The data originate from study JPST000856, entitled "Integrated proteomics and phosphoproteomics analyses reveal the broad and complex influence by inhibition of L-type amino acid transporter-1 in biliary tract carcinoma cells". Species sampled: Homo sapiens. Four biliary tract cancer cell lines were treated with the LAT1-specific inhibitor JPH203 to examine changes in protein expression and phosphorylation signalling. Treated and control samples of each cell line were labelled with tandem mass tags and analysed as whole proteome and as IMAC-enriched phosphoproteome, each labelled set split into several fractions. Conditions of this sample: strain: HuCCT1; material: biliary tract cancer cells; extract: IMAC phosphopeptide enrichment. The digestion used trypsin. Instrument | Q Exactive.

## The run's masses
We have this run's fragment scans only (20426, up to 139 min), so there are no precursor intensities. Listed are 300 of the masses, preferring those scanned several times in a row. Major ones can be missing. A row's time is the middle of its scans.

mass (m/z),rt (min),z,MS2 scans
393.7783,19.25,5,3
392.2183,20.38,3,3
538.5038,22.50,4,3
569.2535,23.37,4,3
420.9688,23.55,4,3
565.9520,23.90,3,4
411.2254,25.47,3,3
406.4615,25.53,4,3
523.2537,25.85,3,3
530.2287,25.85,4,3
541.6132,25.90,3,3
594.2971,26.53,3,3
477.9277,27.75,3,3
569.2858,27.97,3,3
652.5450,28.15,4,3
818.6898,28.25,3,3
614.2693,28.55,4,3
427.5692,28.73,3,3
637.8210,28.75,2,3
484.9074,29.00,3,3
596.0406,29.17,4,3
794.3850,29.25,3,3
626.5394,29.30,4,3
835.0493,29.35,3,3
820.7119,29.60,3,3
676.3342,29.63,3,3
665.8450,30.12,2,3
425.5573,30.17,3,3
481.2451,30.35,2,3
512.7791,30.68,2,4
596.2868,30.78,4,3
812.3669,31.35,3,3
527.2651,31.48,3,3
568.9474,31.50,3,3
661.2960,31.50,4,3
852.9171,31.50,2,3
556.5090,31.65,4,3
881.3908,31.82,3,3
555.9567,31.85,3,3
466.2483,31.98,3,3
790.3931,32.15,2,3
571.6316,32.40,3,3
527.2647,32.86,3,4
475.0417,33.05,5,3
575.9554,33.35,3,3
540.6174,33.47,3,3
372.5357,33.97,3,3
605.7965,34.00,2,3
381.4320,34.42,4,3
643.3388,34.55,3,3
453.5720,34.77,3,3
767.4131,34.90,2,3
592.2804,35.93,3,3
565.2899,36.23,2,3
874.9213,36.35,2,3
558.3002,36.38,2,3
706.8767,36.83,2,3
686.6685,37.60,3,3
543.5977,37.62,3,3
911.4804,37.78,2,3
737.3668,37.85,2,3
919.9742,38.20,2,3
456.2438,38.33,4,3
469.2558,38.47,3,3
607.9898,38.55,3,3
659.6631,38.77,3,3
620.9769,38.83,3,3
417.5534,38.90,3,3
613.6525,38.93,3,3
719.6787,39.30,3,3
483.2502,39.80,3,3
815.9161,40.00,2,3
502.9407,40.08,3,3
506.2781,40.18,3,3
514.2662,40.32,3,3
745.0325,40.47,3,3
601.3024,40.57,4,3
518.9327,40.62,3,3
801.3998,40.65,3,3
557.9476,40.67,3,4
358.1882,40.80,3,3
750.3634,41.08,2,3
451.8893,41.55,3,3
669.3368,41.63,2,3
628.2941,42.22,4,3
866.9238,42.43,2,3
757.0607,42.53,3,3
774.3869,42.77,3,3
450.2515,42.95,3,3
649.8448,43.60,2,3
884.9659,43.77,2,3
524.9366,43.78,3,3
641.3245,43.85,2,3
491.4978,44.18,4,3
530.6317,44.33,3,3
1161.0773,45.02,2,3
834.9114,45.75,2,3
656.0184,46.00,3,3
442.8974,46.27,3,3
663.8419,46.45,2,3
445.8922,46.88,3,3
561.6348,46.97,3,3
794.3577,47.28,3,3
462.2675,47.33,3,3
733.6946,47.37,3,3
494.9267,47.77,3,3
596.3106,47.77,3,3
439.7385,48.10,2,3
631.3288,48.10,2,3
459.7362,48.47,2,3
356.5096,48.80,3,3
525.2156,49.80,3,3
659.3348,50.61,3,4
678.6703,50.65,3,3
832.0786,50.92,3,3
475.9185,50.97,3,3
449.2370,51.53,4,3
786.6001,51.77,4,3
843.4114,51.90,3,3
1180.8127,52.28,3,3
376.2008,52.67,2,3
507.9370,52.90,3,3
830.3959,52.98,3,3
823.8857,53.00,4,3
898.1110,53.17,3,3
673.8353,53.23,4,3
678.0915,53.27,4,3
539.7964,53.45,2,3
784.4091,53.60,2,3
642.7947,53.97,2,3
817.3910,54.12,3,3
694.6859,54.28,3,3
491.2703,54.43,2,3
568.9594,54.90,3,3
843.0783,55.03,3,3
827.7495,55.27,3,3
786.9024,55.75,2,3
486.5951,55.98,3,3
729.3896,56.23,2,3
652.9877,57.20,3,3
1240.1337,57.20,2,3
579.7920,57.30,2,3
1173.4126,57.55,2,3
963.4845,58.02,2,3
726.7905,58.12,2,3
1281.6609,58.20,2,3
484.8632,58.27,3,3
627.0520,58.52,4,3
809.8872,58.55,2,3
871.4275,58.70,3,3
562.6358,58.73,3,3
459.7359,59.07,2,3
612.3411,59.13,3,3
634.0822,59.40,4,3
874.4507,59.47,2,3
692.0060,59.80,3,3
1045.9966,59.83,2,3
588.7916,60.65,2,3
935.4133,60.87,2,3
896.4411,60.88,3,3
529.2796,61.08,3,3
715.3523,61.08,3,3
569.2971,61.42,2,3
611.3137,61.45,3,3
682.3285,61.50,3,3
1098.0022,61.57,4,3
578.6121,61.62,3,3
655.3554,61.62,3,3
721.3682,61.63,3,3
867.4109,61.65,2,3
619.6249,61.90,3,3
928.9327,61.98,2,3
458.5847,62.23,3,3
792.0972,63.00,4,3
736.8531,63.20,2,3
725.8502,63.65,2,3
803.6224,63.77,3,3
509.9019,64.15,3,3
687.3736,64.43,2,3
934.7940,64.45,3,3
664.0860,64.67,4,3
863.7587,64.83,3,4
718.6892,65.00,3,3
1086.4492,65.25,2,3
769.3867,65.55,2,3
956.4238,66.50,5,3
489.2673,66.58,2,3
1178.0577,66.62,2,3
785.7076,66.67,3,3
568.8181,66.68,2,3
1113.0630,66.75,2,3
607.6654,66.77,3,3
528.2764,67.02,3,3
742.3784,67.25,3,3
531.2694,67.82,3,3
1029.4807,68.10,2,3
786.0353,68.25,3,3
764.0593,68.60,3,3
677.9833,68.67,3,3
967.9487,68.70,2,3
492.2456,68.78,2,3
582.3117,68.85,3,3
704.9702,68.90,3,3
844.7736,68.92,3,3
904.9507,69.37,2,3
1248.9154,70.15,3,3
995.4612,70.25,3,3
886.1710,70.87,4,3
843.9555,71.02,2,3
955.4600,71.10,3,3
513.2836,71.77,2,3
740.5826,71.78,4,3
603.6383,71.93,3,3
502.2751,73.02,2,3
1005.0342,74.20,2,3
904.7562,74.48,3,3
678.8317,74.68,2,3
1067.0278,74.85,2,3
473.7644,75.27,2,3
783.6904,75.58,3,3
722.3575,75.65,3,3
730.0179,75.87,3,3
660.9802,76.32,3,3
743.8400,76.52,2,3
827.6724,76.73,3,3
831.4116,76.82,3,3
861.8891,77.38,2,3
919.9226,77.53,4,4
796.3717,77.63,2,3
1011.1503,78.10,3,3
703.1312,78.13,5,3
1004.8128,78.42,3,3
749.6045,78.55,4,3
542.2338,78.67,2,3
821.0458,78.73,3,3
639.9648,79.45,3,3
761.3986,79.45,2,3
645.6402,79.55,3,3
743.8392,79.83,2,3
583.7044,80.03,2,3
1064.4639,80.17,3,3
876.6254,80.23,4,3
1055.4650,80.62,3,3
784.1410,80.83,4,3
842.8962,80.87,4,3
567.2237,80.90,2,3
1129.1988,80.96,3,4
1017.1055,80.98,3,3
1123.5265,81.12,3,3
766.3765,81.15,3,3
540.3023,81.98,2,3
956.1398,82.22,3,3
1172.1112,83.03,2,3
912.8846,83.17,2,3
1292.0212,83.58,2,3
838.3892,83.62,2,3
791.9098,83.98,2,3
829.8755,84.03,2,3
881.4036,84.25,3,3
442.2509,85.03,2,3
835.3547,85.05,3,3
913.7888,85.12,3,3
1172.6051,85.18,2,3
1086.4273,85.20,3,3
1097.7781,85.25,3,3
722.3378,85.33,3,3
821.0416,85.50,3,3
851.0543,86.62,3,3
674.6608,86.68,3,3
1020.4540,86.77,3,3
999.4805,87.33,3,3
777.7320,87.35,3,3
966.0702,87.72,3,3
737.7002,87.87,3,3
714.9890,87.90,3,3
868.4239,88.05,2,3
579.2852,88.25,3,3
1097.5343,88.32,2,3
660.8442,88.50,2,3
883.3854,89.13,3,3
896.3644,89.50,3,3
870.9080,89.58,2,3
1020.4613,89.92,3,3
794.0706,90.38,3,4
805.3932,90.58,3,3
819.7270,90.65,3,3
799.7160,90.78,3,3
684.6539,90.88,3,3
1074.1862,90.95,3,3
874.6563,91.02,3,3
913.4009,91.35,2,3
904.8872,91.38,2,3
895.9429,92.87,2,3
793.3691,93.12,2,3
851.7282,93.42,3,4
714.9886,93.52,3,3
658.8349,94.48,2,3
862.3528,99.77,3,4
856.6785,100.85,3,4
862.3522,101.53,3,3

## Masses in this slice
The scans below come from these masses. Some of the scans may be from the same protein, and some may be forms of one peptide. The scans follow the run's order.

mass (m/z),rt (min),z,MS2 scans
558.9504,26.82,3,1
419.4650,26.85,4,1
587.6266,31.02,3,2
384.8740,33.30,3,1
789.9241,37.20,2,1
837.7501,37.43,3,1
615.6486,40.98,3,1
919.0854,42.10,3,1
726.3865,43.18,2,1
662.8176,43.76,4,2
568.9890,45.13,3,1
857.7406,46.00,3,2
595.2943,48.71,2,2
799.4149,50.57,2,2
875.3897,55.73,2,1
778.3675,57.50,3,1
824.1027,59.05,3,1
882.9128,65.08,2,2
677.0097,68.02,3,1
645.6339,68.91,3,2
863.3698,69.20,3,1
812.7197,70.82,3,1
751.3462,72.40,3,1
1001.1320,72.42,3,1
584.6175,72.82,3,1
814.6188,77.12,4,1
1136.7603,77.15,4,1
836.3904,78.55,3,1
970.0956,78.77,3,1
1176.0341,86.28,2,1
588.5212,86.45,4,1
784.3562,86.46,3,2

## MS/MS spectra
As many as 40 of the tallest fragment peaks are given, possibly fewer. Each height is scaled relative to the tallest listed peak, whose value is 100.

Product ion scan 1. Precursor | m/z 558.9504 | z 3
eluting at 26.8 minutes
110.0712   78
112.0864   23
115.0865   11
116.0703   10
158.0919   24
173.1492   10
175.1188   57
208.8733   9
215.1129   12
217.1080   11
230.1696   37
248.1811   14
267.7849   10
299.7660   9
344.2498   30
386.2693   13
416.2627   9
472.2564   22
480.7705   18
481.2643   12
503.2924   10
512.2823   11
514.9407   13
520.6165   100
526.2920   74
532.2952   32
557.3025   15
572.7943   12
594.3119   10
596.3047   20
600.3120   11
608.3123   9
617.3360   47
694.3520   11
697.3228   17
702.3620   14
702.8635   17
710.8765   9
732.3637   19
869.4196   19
Peak labels: 175.12 is y1 +R, 416.26 is y4 +AIG, 503.29 is y5 +S, 617.34 is y6 +N, 732.36 is y7 +D, 869.42 is y8 +H, 386.27 is b1 +[TMT6plex]-R, 158.09 is y1-NH3, 215.11 is y2-NH3, 600.31 is y6-NH3, 596.30 is y11-H3PO4^2+, 480.77 is b6-H3PO4^2+, 526.29 is p-H3PO4^3+, 110.07 is imm(H), 112.09 is imm(R-NH3), 230.17 is tag ion
Hits:
* [TMT6plex]-RPS[Phospho]RHDNSAIGR: 99%
Protein: Rho guanine nucleotide exchange factor 12 (ARHGEF12, Q9NZN5)

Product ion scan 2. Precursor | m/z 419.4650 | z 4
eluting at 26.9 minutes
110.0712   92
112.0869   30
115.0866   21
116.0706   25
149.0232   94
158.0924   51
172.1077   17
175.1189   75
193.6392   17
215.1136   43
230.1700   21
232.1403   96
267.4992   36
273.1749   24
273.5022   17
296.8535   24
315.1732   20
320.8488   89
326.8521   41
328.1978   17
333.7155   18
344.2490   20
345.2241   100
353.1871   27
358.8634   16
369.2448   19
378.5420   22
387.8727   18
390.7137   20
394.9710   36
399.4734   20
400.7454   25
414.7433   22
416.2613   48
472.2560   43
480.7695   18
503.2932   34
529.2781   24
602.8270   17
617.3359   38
The same neutral mass as scan 1, at another charge and at about the same time. Shared peaks include scan 1's y1, y4, y5 and y6.
Peak labels: 175.12 is y1 +R, 232.14 is y2 +G, 345.22 is y3 +I, 416.26 is y4 +A, 503.29 is y5 +S, 617.34 is y6 +N, 193.64 is b1^2+ +[TMT6plex]-R, 158.09 is y1-NH3, 215.11 is y2-NH3, 328.20 is y3-NH3, 480.77 is b6-H3PO4^2+, 394.97 is p-H3PO4^4+, 110.07 is imm(H), 112.09 is imm(R-NH3), 230.17 is tag ion
Hits:
* [TMT6plex]-RPS[Phospho]RHDNSAIGR: 99%
Protein: Rho guanine nucleotide exchange factor 12 (ARHGEF12, Q9NZN5)

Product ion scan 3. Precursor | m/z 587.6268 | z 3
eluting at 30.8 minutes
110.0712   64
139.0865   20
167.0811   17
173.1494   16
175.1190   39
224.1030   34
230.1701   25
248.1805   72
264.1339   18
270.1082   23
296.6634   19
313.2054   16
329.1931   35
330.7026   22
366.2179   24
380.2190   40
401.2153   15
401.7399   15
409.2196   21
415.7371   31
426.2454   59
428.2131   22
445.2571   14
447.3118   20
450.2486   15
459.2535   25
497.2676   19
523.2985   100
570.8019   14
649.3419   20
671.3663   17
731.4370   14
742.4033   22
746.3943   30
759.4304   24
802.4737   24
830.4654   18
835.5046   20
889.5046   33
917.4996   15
Peak labels: 175.12 is y1 +R, 329.19 is y3 +PG, 426.25 is y4 +P, 523.30 is y5 +P, 759.43 is b6, 380.22 is b6^2+, 830.47 is b7 +A, 415.74 is b7^2+, 917.50 is b8 +S, 459.25 is b8^2+, 409.22 is y4-NH3, 296.66 is y6-H3PO4^2+, 649.34 is y7-H3PO4, 746.39 is y8-H3PO4, 671.37 is b5-NH3, 742.40 is b6-NH3, 450.25 is b8-H2O^2+, 570.80 is b11-H3PO4^2+, 731.44 is a6, 802.47 is a7, 889.50 is a8, 230.17 is tag ion
Hits:
* [TMT6plex]-RGSSAAASPGS[Phospho]PPPGR: 99%
Protein: Serine/threonine-protein kinase 32C (STK32C, Q86UX6)

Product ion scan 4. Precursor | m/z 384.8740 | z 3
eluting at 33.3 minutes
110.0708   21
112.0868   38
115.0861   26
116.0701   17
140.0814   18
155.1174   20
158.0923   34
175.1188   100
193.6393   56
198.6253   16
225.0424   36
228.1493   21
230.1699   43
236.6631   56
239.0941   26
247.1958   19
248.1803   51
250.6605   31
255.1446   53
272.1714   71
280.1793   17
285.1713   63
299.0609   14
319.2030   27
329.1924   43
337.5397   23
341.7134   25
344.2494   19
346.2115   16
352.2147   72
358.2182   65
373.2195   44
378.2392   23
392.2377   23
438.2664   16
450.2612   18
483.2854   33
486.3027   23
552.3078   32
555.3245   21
Peak labels: 175.12 is y1 +R, 272.17 is y2 +P, 373.22 is y3 +T, 486.30 is y4 +L, 193.64 is b1^2+ +[TMT6plex]-R, 250.66 is b2^2+ +N, 158.09 is y1-NH3, 255.14 is y2-NH3, 555.32 is y5-H3PO4, 483.29 is b2-NH3, 285.17 is b3-H3PO4^2+, 341.71 is b4-H3PO4^2+, 392.24 is b5-H3PO4^2+, 352.21 is p-H3PO4^3+, 112.09 is imm(R-NH3), 230.17 is tag ion
Hits:
* [TMT6plex]-RNS[Phospho]LTPR: 99%
Protein: E3 ubiquitin-protein ligase TRIM36 (TRIM36, Q9NQ86)

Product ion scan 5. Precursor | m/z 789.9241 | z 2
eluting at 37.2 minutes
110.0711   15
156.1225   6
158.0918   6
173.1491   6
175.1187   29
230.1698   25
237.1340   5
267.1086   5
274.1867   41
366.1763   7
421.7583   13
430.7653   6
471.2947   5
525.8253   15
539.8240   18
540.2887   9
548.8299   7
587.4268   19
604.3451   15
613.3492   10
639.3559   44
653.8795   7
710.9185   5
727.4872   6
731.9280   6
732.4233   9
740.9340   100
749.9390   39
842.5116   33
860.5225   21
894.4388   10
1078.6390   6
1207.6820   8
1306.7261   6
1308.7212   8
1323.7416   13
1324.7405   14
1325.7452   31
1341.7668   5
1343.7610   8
Peak labels: 175.12 is y1 +R, 274.19 is y2 +V, 540.29 is y4 +HE, 639.36 is y5 +V, 587.43 is b1 +[TMT6plex]-K[TMT6plex], 158.09 is y1-NH3, 894.44 is y8-H3PO4, 727.49 is b3-H3PO4, 842.51 is b4-H3PO4, 421.76 is b4-H3PO4^2+, 471.29 is b5-H3PO4^2+, 1078.64 is b6-H3PO4, 539.82 is b6-H3PO4^2+, 1207.68 is b7-H3PO4, 604.35 is b7-H3PO4^2+, 653.88 is b8-H3PO4^2+, 740.93 is p-H3PO4^2+, 237.13 is int. VH, 267.11 is int. HE, 366.18 is int. VHE, 110.07 is imm(H), 230.17 is tag ion
Hits:
* [TMT6plex]-K[TMT6plex]AS[Phospho]DVHEVR: 99%
Protein: Pyruvate kinase PKM (PKM, P14618)

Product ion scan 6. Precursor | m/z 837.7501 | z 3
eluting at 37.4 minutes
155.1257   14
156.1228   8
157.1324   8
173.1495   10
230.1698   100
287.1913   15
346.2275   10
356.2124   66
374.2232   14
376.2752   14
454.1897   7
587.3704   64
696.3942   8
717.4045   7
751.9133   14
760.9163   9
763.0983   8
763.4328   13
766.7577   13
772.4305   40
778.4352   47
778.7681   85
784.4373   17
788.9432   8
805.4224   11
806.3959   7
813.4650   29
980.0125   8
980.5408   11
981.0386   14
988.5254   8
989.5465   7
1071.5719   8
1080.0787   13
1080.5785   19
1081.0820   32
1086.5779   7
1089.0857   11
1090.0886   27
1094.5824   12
Peak labels: 376.28 is y1 +K[TMT6plex], 587.37 is y3 +PN, 813.47 is y5 +PE, 287.19 is b1 +[TMT6plex]-G, 454.19 is b2 +S[Phospho], 980.54 is y14-H3PO4^2+, 356.21 is b2-H3PO4, 806.40 is b6-H3PO4, 717.40 is b10-H3PO4^2+, 230.17 is tag ion, 981.04 is y14-H3PO4^2+ isotope
Hits:
* [TMT6plex]-GS[Phospho]PHSEGGK[TMT6plex]RS[Phospho]PEPNK[TMT6plex]: 90%
Protein: Nuclear receptor corepressor 2 (NCOR2, Q9Y618)

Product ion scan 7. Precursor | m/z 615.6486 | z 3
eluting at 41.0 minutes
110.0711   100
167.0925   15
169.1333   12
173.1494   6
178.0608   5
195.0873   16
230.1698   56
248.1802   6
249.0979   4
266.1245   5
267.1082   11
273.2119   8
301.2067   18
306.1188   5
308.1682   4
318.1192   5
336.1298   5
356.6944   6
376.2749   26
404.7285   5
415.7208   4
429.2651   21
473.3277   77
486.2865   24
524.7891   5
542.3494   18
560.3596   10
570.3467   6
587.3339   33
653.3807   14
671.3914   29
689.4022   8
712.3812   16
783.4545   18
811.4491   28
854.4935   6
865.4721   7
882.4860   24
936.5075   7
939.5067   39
Peak labels: 376.27 is y1 +K[TMT6plex], 473.33 is y2 +P, 301.21 is b1 +[TMT6plex]-A, 429.27 is b2 +Q, 486.29 is b3 +G, 712.38 is b5 +EP, 811.45 is b6 +V, 882.49 is b7 +A, 939.51 is b8 +G, 542.35 is y3-H3PO4, 671.39 is y4-H3PO4, 404.73 is y5-H3PO4^2+, 936.51 is y7-H3PO4, 273.21 is a1, 783.45 is a6, 854.49 is a7, 167.09 is int. GH-CO, 195.09 is int. GH, 249.10 is int. HE-H2O, 266.12 is int. AGH, 267.11 is int. HE, 110.07 is imm(H), 230.17 is tag ion
Hits:
* [TMT6plex]-AQGEPVAGHES[Phospho]PK[TMT6plex]: 99%
Protein: Isoform 9 of Protein transport protein Sec31A (SEC31A, O94979-9) (or a close relative)

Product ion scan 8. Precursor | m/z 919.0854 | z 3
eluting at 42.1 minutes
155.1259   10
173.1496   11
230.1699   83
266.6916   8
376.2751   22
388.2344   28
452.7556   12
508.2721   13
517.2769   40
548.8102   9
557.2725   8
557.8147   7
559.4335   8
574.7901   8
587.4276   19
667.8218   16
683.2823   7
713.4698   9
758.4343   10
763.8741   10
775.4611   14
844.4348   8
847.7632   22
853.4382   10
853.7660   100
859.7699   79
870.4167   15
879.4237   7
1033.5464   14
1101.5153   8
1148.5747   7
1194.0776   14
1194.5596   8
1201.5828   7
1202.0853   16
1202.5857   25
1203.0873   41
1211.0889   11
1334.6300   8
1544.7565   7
Peak labels: 376.28 is y1 +K[TMT6plex], 266.69 is y2^2+ +R, 775.46 is y5 +GGE, 388.23 is y5^2+, 452.76 is y6^2+ +E, 1033.55 is y7 +E, 517.28 is y7^2+, 1148.57 is y8 +D, 574.79 is y8^2+, 1334.63 is y10 +GE, 667.82 is y10^2+, 587.43 is b1 +[TMT6plex]-K[TMT6plex], 758.43 is y5-NH3, 508.27 is y7-H2O^2+, 713.47 is b3-H3PO4, 559.43 is a1, 230.17 is tag ion
Hits:
* [TMT6plex]-K[TMT6plex]GS[Phospho]GS[Phospho]EQEGEDEEGGERK[TMT6plex]: 99%
Protein: RNA polymerase-associated protein CTR9 homolog (CTR9, Q6PD62)

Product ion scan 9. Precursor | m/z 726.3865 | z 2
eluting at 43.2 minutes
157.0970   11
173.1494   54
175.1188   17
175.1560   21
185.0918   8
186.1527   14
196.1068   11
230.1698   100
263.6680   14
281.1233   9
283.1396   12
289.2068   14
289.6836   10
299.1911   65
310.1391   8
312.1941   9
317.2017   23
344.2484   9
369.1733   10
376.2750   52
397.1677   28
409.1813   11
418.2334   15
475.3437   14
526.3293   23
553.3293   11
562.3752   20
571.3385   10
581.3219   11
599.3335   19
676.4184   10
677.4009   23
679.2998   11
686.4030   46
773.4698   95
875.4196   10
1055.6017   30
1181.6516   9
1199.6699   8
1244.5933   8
Peak labels: 376.28 is y1 +K[TMT6plex], 475.34 is y2 +V, 562.38 is y3 +S, 676.42 is y4 +N, 773.47 is y5 +P, 1055.60 is y8 +PGQ, 397.17 is b1 +[TMT6plex]-S[Phospho], 679.30 is b4 +PGQ, 581.32 is b4-H3PO4, 369.17 is a1, 677.40 is p-H3PO4^2+, 283.14 is int. PGQ, 230.17 is tag ion
Hits:
* [TMT6plex]-S[Phospho]PGQPNSVK[TMT6plex]: 99%
Protein: RNA-binding protein 25 (RBM25, P49756)

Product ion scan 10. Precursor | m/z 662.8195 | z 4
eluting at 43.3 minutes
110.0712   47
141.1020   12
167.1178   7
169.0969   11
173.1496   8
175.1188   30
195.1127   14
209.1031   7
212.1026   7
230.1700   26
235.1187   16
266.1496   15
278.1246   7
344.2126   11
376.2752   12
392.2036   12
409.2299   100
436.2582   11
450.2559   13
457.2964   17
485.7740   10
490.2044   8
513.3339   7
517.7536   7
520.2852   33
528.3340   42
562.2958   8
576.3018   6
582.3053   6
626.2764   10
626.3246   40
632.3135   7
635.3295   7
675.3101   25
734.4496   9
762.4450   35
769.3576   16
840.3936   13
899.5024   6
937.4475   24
Peak labels: 175.12 is y1 +R, 409.23 is y3 +PH, 769.36 is y7, 840.39 is y8 +A, 937.45 is y9 +P, 517.75 is y10^2+ +P, 344.21 is b1 +[TMT6plex]-N, 457.30 is b2 +L, 528.33 is b3 +A, 762.45 is b5 +PH, 899.50 is b6 +H, 450.26 is b6^2+, 485.77 is b7^2+ +A, 675.31 is b10^2+ +S[Phospho]PD, 392.20 is y3-NH3, 520.29 is b8-H3PO4^2+, 626.32 is b10-H3PO4^2+, 734.45 is a5, 141.10 is int. AP-CO, 167.12 is int. PP-CO, 169.10 is int. AP, 195.11 is int. PP, 209.10 is int. HA, 235.12 is int. PH, 266.15 is int. PPA, 110.07 is imm(H), 230.17 is tag ion
Hits:
* [TMT6plex]-NLAPHHAS[Phospho]PDPPAPPASASDPHR: 99%
Protein: Nuclear receptor corepressor 2 (NCOR2, Q9Y618)

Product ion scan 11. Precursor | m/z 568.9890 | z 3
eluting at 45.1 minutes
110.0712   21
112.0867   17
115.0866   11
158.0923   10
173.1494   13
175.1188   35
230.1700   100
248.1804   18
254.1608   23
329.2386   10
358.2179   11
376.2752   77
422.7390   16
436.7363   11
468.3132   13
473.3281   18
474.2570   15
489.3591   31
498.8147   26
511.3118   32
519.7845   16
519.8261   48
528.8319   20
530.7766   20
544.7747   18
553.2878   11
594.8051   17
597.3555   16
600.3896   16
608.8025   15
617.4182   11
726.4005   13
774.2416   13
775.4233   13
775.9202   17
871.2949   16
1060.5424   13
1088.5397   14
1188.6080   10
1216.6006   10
Peak labels: 376.28 is y1 +K[TMT6plex], 489.36 is y2 +I, 617.42 is y3 +Q, 329.24 is b1 +[TMT6plex]-V, 436.74 is b5^2+, 1088.54 is b7 +SE, 544.77 is b7^2+, 1216.60 is b8 +Q, 608.80 is b8^2+, 600.39 is y3-NH3, 468.31 is b2-NH3, 597.36 is b3-NH3, 726.40 is b4-NH3, 1060.54 is a7, 1188.61 is a8, 112.09 is imm(R-NH3), 230.17 is tag ion
Hits:
* [TMT6plex]-VRQ[Deamidated]EESEQIK[TMT6plex]: 98%
Protein: Keratin, type II cytoskeletal 7 (KRT7, P08729) (or a close relative)

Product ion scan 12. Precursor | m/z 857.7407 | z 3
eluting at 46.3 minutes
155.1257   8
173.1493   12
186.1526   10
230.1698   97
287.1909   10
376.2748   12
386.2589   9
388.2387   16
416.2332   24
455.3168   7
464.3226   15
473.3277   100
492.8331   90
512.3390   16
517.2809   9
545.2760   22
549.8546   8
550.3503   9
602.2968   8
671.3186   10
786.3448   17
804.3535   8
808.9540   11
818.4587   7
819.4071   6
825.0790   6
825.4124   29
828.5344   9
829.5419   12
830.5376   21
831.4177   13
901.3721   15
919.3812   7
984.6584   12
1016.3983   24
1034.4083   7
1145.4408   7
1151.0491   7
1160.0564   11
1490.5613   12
Peak labels: 376.27 is y1 +K[TMT6plex], 473.33 is y2 +P, 464.32 is y4^2+ +PK[TMT6plex], 984.66 is y5 +G, 492.83 is y5^2+, 549.85 is y6^2+ +N, 287.19 is b1 +[TMT6plex]-G, 416.23 is b2 +E, 545.28 is b3 +E, 602.30 is b4 +G, 804.35 is b6 +SD, 919.38 is b7 +D, 1034.41 is b8 +D, 455.32 is y2-H2O, 671.32 is b5-H2O, 786.34 is b6-H2O, 901.37 is b7-H2O, 1016.40 is b8-H2O, 1145.44 is b9-H2O, 388.24 is a2, 517.28 is a3, 825.08 is p-H3PO4^3+, 512.34 is int. GPK[TMT6plex], 230.17 is tag ion
Hits:
* [TMT6plex]-GEEGSDDDET[Phospho]ENGPK[TMT6plex]PK[TMT6plex]: 75%
* [TMT6plex]-GEEGS[Phospho]DDDETENGPK[TMT6plex]PK[TMT6plex]: 25%
The site of the modification is ambiguous.
Protein: RNA polymerase-associated protein CTR9 homolog (CTR9, Q6PD62)

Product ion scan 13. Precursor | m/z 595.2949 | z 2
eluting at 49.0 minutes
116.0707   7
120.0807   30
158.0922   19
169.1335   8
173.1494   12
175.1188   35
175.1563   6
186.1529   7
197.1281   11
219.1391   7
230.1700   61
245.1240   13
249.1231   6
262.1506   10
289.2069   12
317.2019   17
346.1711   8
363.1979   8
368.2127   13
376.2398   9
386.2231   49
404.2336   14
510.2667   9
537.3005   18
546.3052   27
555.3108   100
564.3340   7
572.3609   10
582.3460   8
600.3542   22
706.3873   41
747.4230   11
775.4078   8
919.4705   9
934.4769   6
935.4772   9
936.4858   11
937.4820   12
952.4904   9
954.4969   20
Peak labels: 175.12 is y1 +R, 262.15 is y2 +S, 363.20 is y3 +T, 510.27 is y4 +F, 706.39 is y6 +PV, 317.20 is b1 +[TMT6plex]-S, 158.09 is y1-NH3, 245.12 is y2-NH3, 346.17 is y3-NH3, 775.41 is y7-H3PO4, 386.22 is b2-H3PO4, 582.35 is b4-H3PO4, 289.21 is a1, 546.31 is p-H3PO4^2+, 169.13 is int. PV-CO, 197.13 is int. PV, 249.12 is int. FT, 120.08 is imm(F), 230.17 is tag ion
Hits:
* [TMT6plex]-SS[Phospho]PVFTSR: 99%
Protein: Keratin, type II cytoskeletal 7 (KRT7, P08729) (or a close relative)

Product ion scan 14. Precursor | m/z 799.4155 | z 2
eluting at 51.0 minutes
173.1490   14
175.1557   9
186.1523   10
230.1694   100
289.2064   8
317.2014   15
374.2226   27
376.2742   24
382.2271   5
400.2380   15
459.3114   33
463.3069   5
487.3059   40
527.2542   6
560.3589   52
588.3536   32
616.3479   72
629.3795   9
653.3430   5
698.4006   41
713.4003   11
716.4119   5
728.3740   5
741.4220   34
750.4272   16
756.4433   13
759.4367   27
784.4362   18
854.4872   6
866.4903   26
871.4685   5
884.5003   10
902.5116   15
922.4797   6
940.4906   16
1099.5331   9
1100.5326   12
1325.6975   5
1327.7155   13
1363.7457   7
Peak labels: 376.27 is y1 +K[TMT6plex], 463.31 is y2 +S, 560.36 is y3 +P, 317.20 is b1 +[TMT6plex]-S, 374.22 is b2 +G, 487.31 is b3 +L, 616.35 is b4 +E, 713.40 is b5 +P, 784.44 is b6 +A, 871.47 is b7 +S, 629.38 is y4-H3PO4, 716.41 is y5-H3PO4, 884.50 is y7-H3PO4, 940.49 is b8-H3PO4, 289.21 is a1, 459.31 is a3, 588.35 is a4, 756.44 is a6, 750.43 is p-H3PO4^2+, 230.17 is tag ion
Hits:
* [TMT6plex]-SGLEPASS[Phospho]PSK[TMT6plex]: 99%
Protein: Nuclear receptor corepressor 2 (NCOR2, Q9Y618)

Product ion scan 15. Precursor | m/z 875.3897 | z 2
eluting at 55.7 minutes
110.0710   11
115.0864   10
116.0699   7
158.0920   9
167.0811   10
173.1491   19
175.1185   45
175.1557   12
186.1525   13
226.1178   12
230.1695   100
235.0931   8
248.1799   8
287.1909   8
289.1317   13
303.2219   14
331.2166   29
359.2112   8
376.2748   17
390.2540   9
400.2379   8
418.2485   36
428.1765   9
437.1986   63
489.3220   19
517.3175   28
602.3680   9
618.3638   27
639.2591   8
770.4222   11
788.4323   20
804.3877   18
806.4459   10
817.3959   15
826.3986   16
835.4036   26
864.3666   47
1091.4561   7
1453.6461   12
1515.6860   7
Peak labels: 175.12 is y1 +R, 437.20 is y3 +MM, 639.26 is y5 +SD, 864.37 is y7 +PQ, 331.22 is b1 +[TMT6plex]-T, 418.25 is b2 +S, 517.32 is b3 +V, 618.36 is b4 +T, 158.09 is y1-NH3, 289.13 is y2-NH3, 400.24 is b2-H2O, 788.43 is b6-H3PO4, 303.22 is a1, 390.25 is a2, 489.32 is a3, 826.40 is p-H3PO4^2+, 226.12 is int. PQ, 428.18 is int. PQSD, 230.17 is tag ion
Hits:
* [TMT6plex]-TSVTTS[Phospho]PQSDMMR: 85%
* [TMT6plex]-TSVTT[Phospho]SPQSDMMR: 10%
The site of the modification is ambiguous.
Protein: Germinal-center associated nuclear protein (MCM3AP, O60318)

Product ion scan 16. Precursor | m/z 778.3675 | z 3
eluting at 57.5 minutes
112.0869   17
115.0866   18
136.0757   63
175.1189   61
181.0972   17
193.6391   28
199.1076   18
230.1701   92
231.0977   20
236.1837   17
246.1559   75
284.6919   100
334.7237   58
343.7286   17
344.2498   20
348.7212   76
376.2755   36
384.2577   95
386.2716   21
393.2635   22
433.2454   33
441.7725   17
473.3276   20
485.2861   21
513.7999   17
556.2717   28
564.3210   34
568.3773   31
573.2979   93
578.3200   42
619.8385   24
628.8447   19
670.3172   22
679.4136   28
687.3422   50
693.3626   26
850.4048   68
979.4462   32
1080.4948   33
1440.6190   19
Peak labels: 175.12 is y1 +R, 246.16 is y2 +A, 573.30 is y5 +PTE, 687.34 is y6 +N, 850.40 is y7 +Y, 979.45 is y8 +E, 1080.49 is y9 +T, 1440.62 is y13, 386.27 is b1 +[TMT6plex]-R, 193.64 is b1^2+, 556.27 is y5-NH3, 670.32 is y6-NH3, 568.38 is b3-H3PO4, 284.69 is b3-H3PO4^2+, 348.72 is b4-H3PO4^2+, 441.77 is b6-H3PO4^2+, 485.29 is b7-H3PO4^2+, 513.80 is b8-H3PO4^2+, 578.32 is b9-H3PO4^2+, 628.84 is b10-H3PO4^2+, 693.36 is b11-H3PO4^2+, 181.10 is int. PT-H2O, 199.11 is int. PT, 231.10 is int. ET, 112.09 is imm(R-NH3), 136.08 is imm(Y), 230.17 is tag ion
Hits:
* [TMT6plex]-RIS[Phospho]QVSSGETEYNPTEAR: 99%
Protein: Neurobeachin-like protein 2 (NBEAL2, Q6ZNJ1)

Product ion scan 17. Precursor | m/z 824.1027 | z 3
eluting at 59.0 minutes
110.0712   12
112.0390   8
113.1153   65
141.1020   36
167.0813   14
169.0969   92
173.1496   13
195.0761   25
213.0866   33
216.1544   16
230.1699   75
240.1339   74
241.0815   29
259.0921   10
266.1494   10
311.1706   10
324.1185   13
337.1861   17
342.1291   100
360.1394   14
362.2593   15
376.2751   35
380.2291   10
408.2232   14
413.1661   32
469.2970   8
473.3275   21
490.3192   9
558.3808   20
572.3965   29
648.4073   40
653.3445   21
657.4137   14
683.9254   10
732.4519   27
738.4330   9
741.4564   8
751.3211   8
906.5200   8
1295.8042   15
Peak labels: 376.28 is y1 +K[TMT6plex], 473.33 is y2 +P, 1295.80 is y8, 648.41 is y8^2+, 683.93 is y9^2+ +A, 230.17 is tag ion
Hits:
* [TMT6plex]-ADS[Phospho]T[Phospho]VQLAPSPPK[TMT6plex]SPK[TMT6plex]: 55%
Protein: Protein piccolo (PCLO, Q9Y6V0), if the peptide is right

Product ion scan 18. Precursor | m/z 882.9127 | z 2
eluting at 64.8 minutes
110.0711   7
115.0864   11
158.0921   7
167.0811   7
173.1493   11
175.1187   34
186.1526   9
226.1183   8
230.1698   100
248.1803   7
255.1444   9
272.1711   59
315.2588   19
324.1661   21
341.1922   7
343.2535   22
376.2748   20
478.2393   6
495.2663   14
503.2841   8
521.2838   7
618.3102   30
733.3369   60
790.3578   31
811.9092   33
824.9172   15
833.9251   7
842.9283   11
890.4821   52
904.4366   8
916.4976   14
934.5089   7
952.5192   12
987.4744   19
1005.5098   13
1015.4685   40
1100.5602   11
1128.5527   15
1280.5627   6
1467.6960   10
Peak labels: 175.12 is y1 +R, 272.17 is y2 +P, 343.25 is b1 +[TMT6plex]-L, 503.28 is b2 +C[Carbamidomethyl], 618.31 is b3 +D, 733.34 is b4 +D, 790.36 is b5 +G, 1015.47 is b7 +PQ, 1128.55 is b8 +L, 158.09 is y1-NH3, 255.14 is y2-NH3, 341.19 is y3-H3PO4, 934.51 is y9-H3PO4, 315.26 is a1, 987.47 is a7, 1100.56 is a8, 833.93 is p-H3PO4^2+, 226.12 is int. PQ, 230.17 is tag ion
Hits:
* [TMT6plex]-LC[Carbamidomethyl]DDGPQLPTS[Phospho]PR: 98%
Protein: Vinexin (SORBS3, O60504)

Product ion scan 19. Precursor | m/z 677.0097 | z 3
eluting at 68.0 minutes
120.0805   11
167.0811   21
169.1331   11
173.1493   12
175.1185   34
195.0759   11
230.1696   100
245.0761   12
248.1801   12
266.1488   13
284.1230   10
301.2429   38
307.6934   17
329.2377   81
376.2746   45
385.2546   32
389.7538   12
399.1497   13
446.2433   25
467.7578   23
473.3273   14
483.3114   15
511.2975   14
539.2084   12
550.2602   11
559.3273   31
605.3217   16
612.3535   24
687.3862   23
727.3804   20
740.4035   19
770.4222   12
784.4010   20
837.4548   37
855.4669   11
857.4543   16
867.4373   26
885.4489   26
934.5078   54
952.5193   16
Peak labels: 175.12 is y1 +R, 605.32 is y5, 446.24 is b2 +[TMT6plex]-DT, 559.33 is b3 +L, 687.39 is b4 +Q, 770.42 is b5-H2O, 230.17 is tag ion
Hits:
* [TMT6plex]-DTLQTVSSS[Phospho]PVTEISR: 40%
* [TMT6plex]-DTLQT[Phospho]VSSSPVTEISR: 25%
* [TMT6plex]-DTLQTVS[Phospho]SSPVTEISR: 20%
* [TMT6plex]-DTLQTVSS[Phospho]SPVTEISR: 5%
The site of the modification is ambiguous.
Protein: Ligand-dependent nuclear receptor-interacting factor 1 (LRIF1, Q5T3J3)

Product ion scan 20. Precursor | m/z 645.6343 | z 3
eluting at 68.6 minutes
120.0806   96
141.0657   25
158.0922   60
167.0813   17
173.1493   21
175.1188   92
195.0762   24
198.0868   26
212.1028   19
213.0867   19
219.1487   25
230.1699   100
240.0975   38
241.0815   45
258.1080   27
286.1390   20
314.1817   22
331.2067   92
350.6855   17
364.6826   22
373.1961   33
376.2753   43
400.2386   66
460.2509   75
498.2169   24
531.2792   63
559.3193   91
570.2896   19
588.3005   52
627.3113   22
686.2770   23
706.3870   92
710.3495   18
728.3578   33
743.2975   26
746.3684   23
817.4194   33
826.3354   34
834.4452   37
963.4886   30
Peak labels: 175.12 is y1 +R, 460.25 is y4 +GVE, 531.28 is y5 +A, 588.30 is y6 +G, 158.09 is y1-NH3, 570.29 is y6-H2O, 286.14 is int. GVE
Hits:
* [Acetyl]-M[Oxidation]GRGARVPS[Phospho]EAPGAGVER: 45%
Protein: Matrix metalloproteinase-23 (MMP23B, O75900), if the peptide is right

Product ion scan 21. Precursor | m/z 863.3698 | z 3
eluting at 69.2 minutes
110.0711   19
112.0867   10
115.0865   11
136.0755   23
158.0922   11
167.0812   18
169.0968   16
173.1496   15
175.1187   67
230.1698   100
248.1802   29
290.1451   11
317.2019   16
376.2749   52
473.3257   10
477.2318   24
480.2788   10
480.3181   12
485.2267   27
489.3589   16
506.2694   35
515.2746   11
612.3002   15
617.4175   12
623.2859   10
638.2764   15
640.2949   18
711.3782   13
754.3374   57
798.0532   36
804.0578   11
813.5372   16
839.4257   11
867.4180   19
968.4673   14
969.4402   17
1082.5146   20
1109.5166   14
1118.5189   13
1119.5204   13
Peak labels: 175.12 is y1 +R, 290.15 is y2 +D, 317.20 is b1 +[TMT6plex]-S, 477.23 is b2 +C[Carbamidomethyl], 640.29 is b3 +Y, 754.34 is b4 +N, 867.42 is b5 +L, 968.47 is b6 +T, 1082.51 is b7 +N, 158.09 is y1-NH3, 1109.52 is y10-H2O, 515.27 is y10-H3PO4^2+, 612.30 is a3, 839.43 is a5, 112.09 is imm(R-NH3), 136.08 is imm(Y), 230.17 is tag ion
Hits:
* [TMT6plex]-SC[Carbamidomethyl]YNLTNPS[Phospho]DSGRGSS[Phospho]LLDR: 30%
* [TMT6plex]-SC[Carbamidomethyl]YNLTNPS[Phospho]DSGRGS[Phospho]SLLDR: 25%
* [TMT6plex]-SC[Carbamidomethyl]YNLTNPS[Phospho]DS[Phospho]GRGSSLLDR: 25%
* [TMT6plex]-SC[Carbamidomethyl]YNLTNPSDSGRGS[Phospho]S[Phospho]LLDR: 5%
The site of the modification is ambiguous.
Protein: Tetratricopeptide repeat protein 7B (TTC7B, Q86TV6)

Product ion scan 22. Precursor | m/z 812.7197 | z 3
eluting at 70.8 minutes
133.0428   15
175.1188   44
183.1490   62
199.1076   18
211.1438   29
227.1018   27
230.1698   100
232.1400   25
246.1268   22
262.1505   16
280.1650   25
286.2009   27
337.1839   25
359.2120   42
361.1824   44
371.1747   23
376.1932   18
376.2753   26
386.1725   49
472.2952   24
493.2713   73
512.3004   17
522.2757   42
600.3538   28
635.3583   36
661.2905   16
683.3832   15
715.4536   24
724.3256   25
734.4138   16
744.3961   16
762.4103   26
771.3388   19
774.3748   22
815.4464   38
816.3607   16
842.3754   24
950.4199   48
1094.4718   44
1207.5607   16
Peak labels: 175.12 is y1 +R, 262.15 is y2 +S, 376.19 is y3 +N, 359.21 is b1 +[TMT6plex]-E, 472.30 is b2 +L, 600.35 is b3 +Q, 815.45 is b5 +SQ, 230.17 is tag ion
Hits:
* [TMT6plex]-ELQSQISDTSVVLS[Phospho]M[Oxidation]DNSR selected as M+2: 45%
* [TMT6plex]-ELQSQIS[Phospho]DTSVVLSM[Oxidation]DNSR selected as M+2: 20%
* [TMT6plex]-ELQSQISDTS[Phospho]VVLSM[Oxidation]DNSR selected as M+2: 5%
* [TMT6plex]-ELQSQISDT[Phospho]SVVLSM[Oxidation]DNSR selected as M+2: 5%
The site of the modification is ambiguous.
Protein: Keratin, type II cytoskeletal 7 (KRT7, P08729) (or a close relative), if the peptide is right

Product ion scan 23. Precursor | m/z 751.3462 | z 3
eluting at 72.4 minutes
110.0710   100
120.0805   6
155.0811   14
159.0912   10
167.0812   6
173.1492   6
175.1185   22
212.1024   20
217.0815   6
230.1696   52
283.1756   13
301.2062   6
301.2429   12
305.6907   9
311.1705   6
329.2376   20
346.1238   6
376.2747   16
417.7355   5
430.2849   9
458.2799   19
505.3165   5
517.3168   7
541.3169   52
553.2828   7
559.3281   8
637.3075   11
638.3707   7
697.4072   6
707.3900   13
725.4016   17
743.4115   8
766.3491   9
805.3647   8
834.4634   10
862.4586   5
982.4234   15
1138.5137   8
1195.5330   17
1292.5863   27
Peak labels: 175.12 is y1 +R, 637.31 is y4 +FWE, 766.35 is y5 +E, 982.42 is y7 +SE, 1138.51 is y9 +GV, 1195.53 is y10 +G, 1292.59 is y11 +P, 329.24 is b1 +[TMT6plex]-V, 458.28 is b2 +E, 541.32 is b3-H3PO4, 638.37 is b4-H3PO4, 725.40 is b5-H3PO4, 805.36 is b5-H2O, 862.46 is b6-H3PO4, 301.24 is a1, 430.28 is a2, 155.08 is int. PG, 212.10 is int. PGG, 217.08 is int. SE, 311.17 is int. PGGV, 346.12 is int. SEE, 110.07 is imm(H), 120.08 is imm(F), 159.09 is imm(W), 230.17 is tag ion
Hits:
* [TMT6plex]-VET[Phospho]PSHPGGVSEEFWER: 80%
* [TMT6plex]-VETPS[Phospho]HPGGVSEEFWER: 20%
The site of the modification is ambiguous.
Protein: Pre-mRNA-splicing factor ATP-dependent RNA helicase PRP16 (DHX38, Q92620)

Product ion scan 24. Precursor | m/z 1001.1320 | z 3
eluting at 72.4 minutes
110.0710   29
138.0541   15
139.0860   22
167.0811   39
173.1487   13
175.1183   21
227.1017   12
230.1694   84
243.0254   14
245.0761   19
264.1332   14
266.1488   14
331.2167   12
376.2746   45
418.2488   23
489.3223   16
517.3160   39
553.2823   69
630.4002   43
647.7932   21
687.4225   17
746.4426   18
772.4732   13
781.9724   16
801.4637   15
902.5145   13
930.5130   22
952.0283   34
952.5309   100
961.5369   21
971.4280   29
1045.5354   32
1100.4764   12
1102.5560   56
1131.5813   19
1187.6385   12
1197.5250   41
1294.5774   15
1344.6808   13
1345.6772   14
Peak labels: 175.12 is y1 +R, 553.28 is y5, 971.43 is y9, 1100.48 is y10 +E, 1197.53 is y11 +P, 1294.58 is y12 +P, 647.79 is y12^2+, 331.22 is b1 +[TMT6plex]-T, 418.25 is b2 +S, 517.32 is b3 +V, 630.40 is b4 +L, 687.42 is b5 +G, 801.46 is b7 +GG, 930.51 is b8 +E, 1045.54 is b9 +D, 1102.56 is b10 +G, 1344.68 is b12 +IE, 489.32 is a3, 902.51 is a8, 227.10 is int. EP, 245.08 is int. ED, 110.07 is imm(H), 230.17 is tag ion, 1345.68 is b12 isotope
Hits:
* [TMT6plex]-TSVLGGGEDGIEPVS[Phospho]PPEGMTEPGHSR: 99%
Protein: Nuclear receptor corepressor 2 (NCOR2, Q9Y618)

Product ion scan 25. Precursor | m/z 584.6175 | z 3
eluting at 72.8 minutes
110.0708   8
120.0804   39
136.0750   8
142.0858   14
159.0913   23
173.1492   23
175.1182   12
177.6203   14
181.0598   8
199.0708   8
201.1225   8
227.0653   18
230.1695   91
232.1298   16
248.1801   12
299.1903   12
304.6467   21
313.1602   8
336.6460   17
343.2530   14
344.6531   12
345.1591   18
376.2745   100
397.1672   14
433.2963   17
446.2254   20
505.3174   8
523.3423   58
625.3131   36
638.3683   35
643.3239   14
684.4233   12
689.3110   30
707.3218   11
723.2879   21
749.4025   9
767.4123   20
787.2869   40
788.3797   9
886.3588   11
Peak labels: 376.27 is y1 +K[TMT6plex], 523.34 is y2 +F, 638.37 is y3 +D, 767.41 is y4 +E, 397.17 is b1 +[TMT6plex]-S[Phospho], 787.29 is b4 +M[Oxidation]QD, 886.36 is b5 +V, 749.40 is y4-H2O, 446.23 is b2-H3PO4, 689.31 is b4-H3PO4, 723.29 is b4-CH4SO, 788.38 is b5-H3PO4, 120.08 is imm(F), 230.17 is tag ion
Hits:
* [TMT6plex]-S[Phospho]M[Oxidation]QDVVEDFK[TMT6plex]: 99%
Protein: Keratin, type II cytoskeletal 7 (KRT7, P08729) (or a close relative)

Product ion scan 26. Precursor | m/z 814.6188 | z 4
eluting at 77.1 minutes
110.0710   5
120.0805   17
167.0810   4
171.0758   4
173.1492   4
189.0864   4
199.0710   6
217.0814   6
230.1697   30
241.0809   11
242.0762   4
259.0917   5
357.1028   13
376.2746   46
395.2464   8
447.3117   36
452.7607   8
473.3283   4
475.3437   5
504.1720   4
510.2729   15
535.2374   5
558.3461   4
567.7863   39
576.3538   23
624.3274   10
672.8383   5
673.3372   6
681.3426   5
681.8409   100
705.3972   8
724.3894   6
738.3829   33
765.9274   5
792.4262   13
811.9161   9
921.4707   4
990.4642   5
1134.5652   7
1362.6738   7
Peak labels: 376.27 is y1 +K[TMT6plex], 447.31 is y2 +A, 576.35 is y3 +E, 705.40 is y4 +E, 792.43 is y5 +S, 921.47 is y6 +E, 395.25 is b3^2+ +[TMT6plex]-SK[TMT6plex]D, 452.76 is b4^2+ +D, 510.27 is b5^2+ +D, 1134.57 is b6 +D, 567.79 is b6^2+, 624.33 is b7^2+ +I, 1362.67 is b8 +D, 681.84 is b8^2+, 738.38 is b9^2+ +L, 811.92 is b10^2+ +F, 558.35 is y3-H2O, 672.84 is b8-H2O^2+, 189.09 is int. ES-CO, 199.07 is int. ES-H2O, 217.08 is int. ES, 241.08 is int. EE-H2O, 259.09 is int. EE, 120.08 is imm(F), 230.17 is tag ion, 673.34 is b8-H2O^2+ isotope
Hits:
* [TMT6plex]-SK[TMT6plex]DDDDIDLFGS[Phospho]DDEEESEEAK[TMT6plex]: 99%
Protein: Elongation factor 1-beta (EEF1B2, P24534)

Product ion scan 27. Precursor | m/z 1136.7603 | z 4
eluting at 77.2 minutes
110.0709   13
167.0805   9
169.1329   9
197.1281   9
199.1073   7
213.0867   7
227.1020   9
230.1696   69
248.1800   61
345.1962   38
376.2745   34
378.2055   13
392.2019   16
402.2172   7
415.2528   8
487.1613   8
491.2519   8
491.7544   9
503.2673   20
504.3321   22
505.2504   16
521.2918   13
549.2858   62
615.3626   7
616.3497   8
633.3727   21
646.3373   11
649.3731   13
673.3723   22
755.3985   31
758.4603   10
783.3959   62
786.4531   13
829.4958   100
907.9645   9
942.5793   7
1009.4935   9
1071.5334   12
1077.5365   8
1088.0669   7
Peak labels: no ion series assigned
Hits: no reliable match

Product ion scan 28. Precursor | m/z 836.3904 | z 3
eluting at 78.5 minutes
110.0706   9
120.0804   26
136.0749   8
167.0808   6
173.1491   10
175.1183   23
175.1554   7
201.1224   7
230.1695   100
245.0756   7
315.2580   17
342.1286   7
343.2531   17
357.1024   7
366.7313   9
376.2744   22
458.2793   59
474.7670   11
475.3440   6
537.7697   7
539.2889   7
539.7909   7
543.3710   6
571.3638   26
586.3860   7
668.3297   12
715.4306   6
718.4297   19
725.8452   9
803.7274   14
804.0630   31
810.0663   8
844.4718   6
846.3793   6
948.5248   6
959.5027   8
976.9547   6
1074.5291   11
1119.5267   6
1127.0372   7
Peak labels: 175.12 is y1 +R, 366.73 is y4^2+ +EAK[TMT6plex], 948.52 is y6 +SE, 474.77 is y6^2+, 539.29 is y7^2+ +E, 668.33 is y9^2+ +EE, 725.85 is y10^2+ +D, 343.25 is b1 +[TMT6plex]-I, 458.28 is b2 +D, 571.36 is b3 +L, 718.43 is b4 +F, 586.39 is y3-NH3, 715.43 is y4-NH3, 846.38 is y13-H3PO4^2+, 844.47 is b6-H3PO4, 959.50 is b7-H3PO4, 1074.53 is b8-H3PO4, 315.26 is a1, 543.37 is a3, 803.73 is p-H3PO4^3+, 245.08 is int. DE, 120.08 is imm(F), 230.17 is tag ion, 539.79 is y7^2+ isotope, 804.06 is p-H3PO4^3+ isotope
Hits:
* [TMT6plex]-IDLFGS[Phospho]DDEEESEEAK[TMT6plex]R: 99%
Protein: Elongation factor 1-beta (EEF1B2, P24534)

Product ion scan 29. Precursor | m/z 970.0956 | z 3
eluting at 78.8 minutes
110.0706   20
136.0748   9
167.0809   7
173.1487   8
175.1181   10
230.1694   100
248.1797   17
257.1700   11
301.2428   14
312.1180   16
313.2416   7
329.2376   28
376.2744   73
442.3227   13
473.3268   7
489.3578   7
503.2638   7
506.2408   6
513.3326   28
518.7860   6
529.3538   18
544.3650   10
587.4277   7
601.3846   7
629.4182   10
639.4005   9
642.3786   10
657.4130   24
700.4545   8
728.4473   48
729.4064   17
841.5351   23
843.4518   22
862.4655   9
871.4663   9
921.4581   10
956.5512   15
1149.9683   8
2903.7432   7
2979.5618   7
Peak labels: 376.27 is y1 +K[TMT6plex], 513.33 is y2 +H, 257.17 is y2^2+, 642.38 is y3 +E, 729.41 is y4 +S, 843.45 is y5 +N, 329.24 is b1 +[TMT6plex]-V, 442.32 is b2 +L, 529.35 is b3 +S, 657.41 is b4 +Q, 728.45 is b5 +A, 841.54 is b6 +L, 956.55 is b7 +N[Deamidated], 639.40 is b4-H2O, 301.24 is a1, 629.42 is a4, 700.45 is a5, 110.07 is imm(H), 230.17 is tag ion
Hits:
* [TMT6plex]-VLSQALN[Deamidated]GDS[Phospho]DS[Phospho]EDMLNSEHK[TMT6plex]: 45%
* [TMT6plex]-VLSQALNGDS[Phospho]DS[Phospho]EDMLNSEHK[TMT6plex] selected as M+1: 40%
The extra dalton could be deamidation or an isotope peak.
Protein: Bromodomain and WD repeat-containing protein 1 (BRWD1, Q9NSI6)

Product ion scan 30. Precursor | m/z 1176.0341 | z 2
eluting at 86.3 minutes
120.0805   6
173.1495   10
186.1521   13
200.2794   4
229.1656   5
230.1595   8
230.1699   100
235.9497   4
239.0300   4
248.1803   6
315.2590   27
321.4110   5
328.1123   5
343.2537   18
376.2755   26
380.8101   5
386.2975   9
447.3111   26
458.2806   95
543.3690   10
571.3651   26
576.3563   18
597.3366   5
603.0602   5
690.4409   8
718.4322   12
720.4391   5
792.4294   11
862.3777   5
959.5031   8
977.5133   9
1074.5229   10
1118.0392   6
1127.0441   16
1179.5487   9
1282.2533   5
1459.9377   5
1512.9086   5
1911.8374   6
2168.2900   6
Relative to scan 28, this peptide measures about 156.10 Da lighter. The peaks in common include scan 28's b1, b2, b3 and b4. Shifted by that mass: scan 28's y6 to 792.43 (y5 here).
Peak labels: 376.28 is y1 +K[TMT6plex], 447.31 is y2 +A, 576.36 is y3 +E, 792.43 is y5 +SE, 1179.55 is y8 +EEE, 343.25 is b1 +[TMT6plex]-I, 458.28 is b2 +D, 571.37 is b3 +L, 718.43 is b4 +F, 959.50 is b7-H3PO4, 1074.52 is b8-H3PO4, 315.26 is a1, 543.37 is a3, 690.44 is a4, 1127.04 is p-H3PO4^2+, 120.08 is imm(F), 230.17 is tag ion
Hits:
* [TMT6plex]-IDLFGS[Phospho]DDEEESEEAK[TMT6plex]: 99%
Protein: Elongation factor 1-beta (EEF1B2, P24534)

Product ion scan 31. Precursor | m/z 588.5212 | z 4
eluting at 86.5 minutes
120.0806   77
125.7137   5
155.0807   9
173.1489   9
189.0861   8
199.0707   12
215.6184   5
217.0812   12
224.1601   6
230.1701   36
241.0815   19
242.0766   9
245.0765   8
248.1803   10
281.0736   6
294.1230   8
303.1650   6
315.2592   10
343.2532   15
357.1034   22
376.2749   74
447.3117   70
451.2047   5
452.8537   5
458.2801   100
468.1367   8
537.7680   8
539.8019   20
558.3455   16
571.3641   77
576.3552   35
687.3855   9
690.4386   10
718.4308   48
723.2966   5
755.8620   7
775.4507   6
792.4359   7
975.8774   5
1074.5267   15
The same neutral mass as scan 30, at another charge and at about the same time. Recurring here: scan 30's b1, b2, b3, b4, y1, y2, y3 and y5.
Peak labels: 376.27 is y1 +K[TMT6plex], 447.31 is y2 +A, 224.16 is y2^2+, 576.36 is y3 +E, 792.44 is y5 +SE, 343.25 is b1 +[TMT6plex]-I, 458.28 is b2 +D, 571.36 is b3 +L, 718.43 is b4 +F, 775.45 is b5 +G, 558.35 is y3-H2O, 687.39 is y4-H2O, 1074.53 is b8-H3PO4, 315.26 is a1, 690.44 is a4, 189.09 is int. ES-CO, 199.07 is int. ES-H2O, 217.08 is int. ES, 245.08 is int. DE, 120.08 is imm(F), 230.17 is tag ion
Hits:
* [TMT6plex]-IDLFGS[Phospho]DDEEESEEAK[TMT6plex]: 99%
Protein: Elongation factor 1-beta (EEF1B2, P24534)

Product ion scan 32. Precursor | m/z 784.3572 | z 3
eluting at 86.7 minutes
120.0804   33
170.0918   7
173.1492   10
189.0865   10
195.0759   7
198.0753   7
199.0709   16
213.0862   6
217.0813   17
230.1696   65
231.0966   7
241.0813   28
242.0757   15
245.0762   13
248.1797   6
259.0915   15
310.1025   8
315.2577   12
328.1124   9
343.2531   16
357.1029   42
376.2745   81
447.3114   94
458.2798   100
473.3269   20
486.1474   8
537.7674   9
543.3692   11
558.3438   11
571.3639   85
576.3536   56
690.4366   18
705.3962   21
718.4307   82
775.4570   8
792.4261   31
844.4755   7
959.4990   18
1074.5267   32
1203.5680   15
Same neutral mass as scan 30, in a different charge state and at about the same time. Recurring here: that scan's b1, b2, b3, b4, y1, y2, y3 and y5.
Peak labels: 376.27 is y1 +K[TMT6plex], 447.31 is y2 +A, 576.35 is y3 +E, 705.40 is y4 +E, 792.43 is y5 +S, 343.25 is b1 +[TMT6plex]-I, 458.28 is b2 +D, 571.36 is b3 +L, 718.43 is b4 +F, 775.46 is b5 +G, 558.34 is y3-H2O, 844.48 is b6-H3PO4, 959.50 is b7-H3PO4, 1074.53 is b8-H3PO4, 1203.57 is b9-H3PO4, 315.26 is a1, 543.37 is a3, 690.44 is a4, 189.09 is int. ES-CO, 199.07 is int. ES-H2O, 217.08 is int. ES, 231.10 is int. EE-CO, 241.08 is int. EE-H2O, 245.08 is int. DE, 259.09 is int. EE, 120.08 is imm(F), 230.17 is tag ion
Hits:
* [TMT6plex]-IDLFGS[Phospho]DDEEESEEAK[TMT6plex]: 99%
Protein: Elongation factor 1-beta (EEF1B2, P24534)

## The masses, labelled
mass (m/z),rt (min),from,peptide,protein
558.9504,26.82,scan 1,[TMT6plex]-RPS[Phospho]RHDNSAIGR,ARHGEF12
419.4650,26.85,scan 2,[TMT6plex]-RPS[Phospho]RHDNSAIGR,ARHGEF12
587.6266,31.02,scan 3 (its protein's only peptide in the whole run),[TMT6plex]-RGSSAAASPGS[Phospho]PPPGR,STK32C (rests on one peptide)
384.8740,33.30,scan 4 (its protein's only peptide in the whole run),[TMT6plex]-RNS[Phospho]LTPR,TRIM36 (rests on one peptide)
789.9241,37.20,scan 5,[TMT6plex]-K[TMT6plex]AS[Phospho]DVHEVR,PKM
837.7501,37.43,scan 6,[TMT6plex]-GS[Phospho]PHSEGGK[TMT6plex]RS[Phospho]PEPNK[TMT6plex],NCOR2
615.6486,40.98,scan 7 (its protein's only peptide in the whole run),[TMT6plex]-AQGEPVAGHES[Phospho]PK[TMT6plex],SEC31A (or a close relative) (rests on one peptide)
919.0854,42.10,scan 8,[TMT6plex]-K[TMT6plex]GS[Phospho]GS[Phospho]EQEGEDEEGGERK[TMT6plex],CTR9
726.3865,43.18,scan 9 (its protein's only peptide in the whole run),[TMT6plex]-S[Phospho]PGQPNSVK[TMT6plex],RBM25 (rests on one peptide)
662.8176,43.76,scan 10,[TMT6plex]-NLAPHHAS[Phospho]PDPPAPPASASDPHR,NCOR2
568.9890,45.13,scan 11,[TMT6plex]-VRQ[Deamidated]EESEQIK[TMT6plex],KRT7 (or a close relative)
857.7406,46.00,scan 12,[TMT6plex]-GEEGSDDDET[Phospho]ENGPK[TMT6plex]PK[TMT6plex] (site uncertain),CTR9
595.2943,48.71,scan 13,[TMT6plex]-SS[Phospho]PVFTSR,KRT7 (or a close relative)
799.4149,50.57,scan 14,[TMT6plex]-SGLEPASS[Phospho]PSK[TMT6plex],NCOR2
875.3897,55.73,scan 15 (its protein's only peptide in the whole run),[TMT6plex]-TSVTTS[Phospho]PQSDMMR (site uncertain),MCM3AP (rests on one peptide)
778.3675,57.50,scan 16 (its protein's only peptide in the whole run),[TMT6plex]-RIS[Phospho]QVSSGETEYNPTEAR,NBEAL2 (rests on one peptide)
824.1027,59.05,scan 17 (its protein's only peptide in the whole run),[TMT6plex]-ADS[Phospho]T[Phospho]VQLAPSPPK[TMT6plex]SPK[TMT6plex] (uncertain),"PCLO, if the peptide is right (rests on one peptide)"
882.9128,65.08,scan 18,[TMT6plex]-LC[Carbamidomethyl]DDGPQLPTS[Phospho]PR,SORBS3
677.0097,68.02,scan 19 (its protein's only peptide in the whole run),[TMT6plex]-DTLQTVSSS[Phospho]PVTEISR (site uncertain),LRIF1 (rests on one peptide)
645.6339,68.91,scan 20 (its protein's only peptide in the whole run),[Acetyl]-M[Oxidation]GRGARVPS[Phospho]EAPGAGVER (only a guess),"MMP23B, if the peptide is right (rests on one peptide)"
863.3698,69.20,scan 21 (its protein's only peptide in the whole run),[TMT6plex]-SC[Carbamidomethyl]YNLTNPS[Phospho]DSGRGSS[Phospho]LLDR (site uncertain),TTC7B (rests on one peptide)
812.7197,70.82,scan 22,[TMT6plex]-ELQSQISDTSVVLS[Phospho]M[Oxidation]DNSR selected as M+2 (only a guess),"KRT7 (or a close relative), if the peptide is right"
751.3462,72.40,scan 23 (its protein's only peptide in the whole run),[TMT6plex]-VET[Phospho]PSHPGGVSEEFWER (site uncertain),DHX38 (rests on one peptide)
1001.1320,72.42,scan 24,[TMT6plex]-TSVLGGGEDGIEPVS[Phospho]PPEGMTEPGHSR,NCOR2
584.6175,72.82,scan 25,[TMT6plex]-S[Phospho]M[Oxidation]QDVVEDFK[TMT6plex],KRT7 (or a close relative)
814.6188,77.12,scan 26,[TMT6plex]-SK[TMT6plex]DDDDIDLFGS[Phospho]DDEEESEEAK[TMT6plex],EEF1B2
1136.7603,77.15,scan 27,unknown,-
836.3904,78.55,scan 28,[TMT6plex]-IDLFGS[Phospho]DDEEESEEAK[TMT6plex]R,EEF1B2
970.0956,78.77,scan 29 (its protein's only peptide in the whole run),[TMT6plex]-VLSQALN[Deamidated]GDS[Phospho]DS[Phospho]EDMLNSEHK[TMT6plex] (uncertain),BRWD1 (rests on one peptide)
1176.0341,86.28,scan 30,[TMT6plex]-IDLFGS[Phospho]DDEEESEEAK[TMT6plex],EEF1B2
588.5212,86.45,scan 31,[TMT6plex]-IDLFGS[Phospho]DDEEESEEAK[TMT6plex],EEF1B2
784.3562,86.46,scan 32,[TMT6plex]-IDLFGS[Phospho]DDEEESEEAK[TMT6plex],EEF1B2

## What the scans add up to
- Scans 6, 10, 14 and 24: 4 peptides of Nuclear receptor corepressor 2 (NCOR2, Q9Y618). These scans cover residues 1964-1974, 1998-2020 and 2193-2235 of its 2514 residues.
- Scans 8 and 12: 2 peptides of RNA polymerase-associated protein CTR9 homolog (CTR9, Q6PD62). These scans cover residues 939-956 and 966-982 of its 1173 residues.
- Scans 11, 13 and 25: 3 peptides of Keratin, type II cytoskeletal 7 (KRT7, P08729). These scans cover residues 6-13, 87-96 and 168-177 of its 469 residues. Scan 22 may belong here too.
- Scans 26, 28, 30, 31 and 32: 3 peptides of Elongation factor 1-beta (EEF1B2, P24534). These scans cover residues 95-117 of its 225 residues.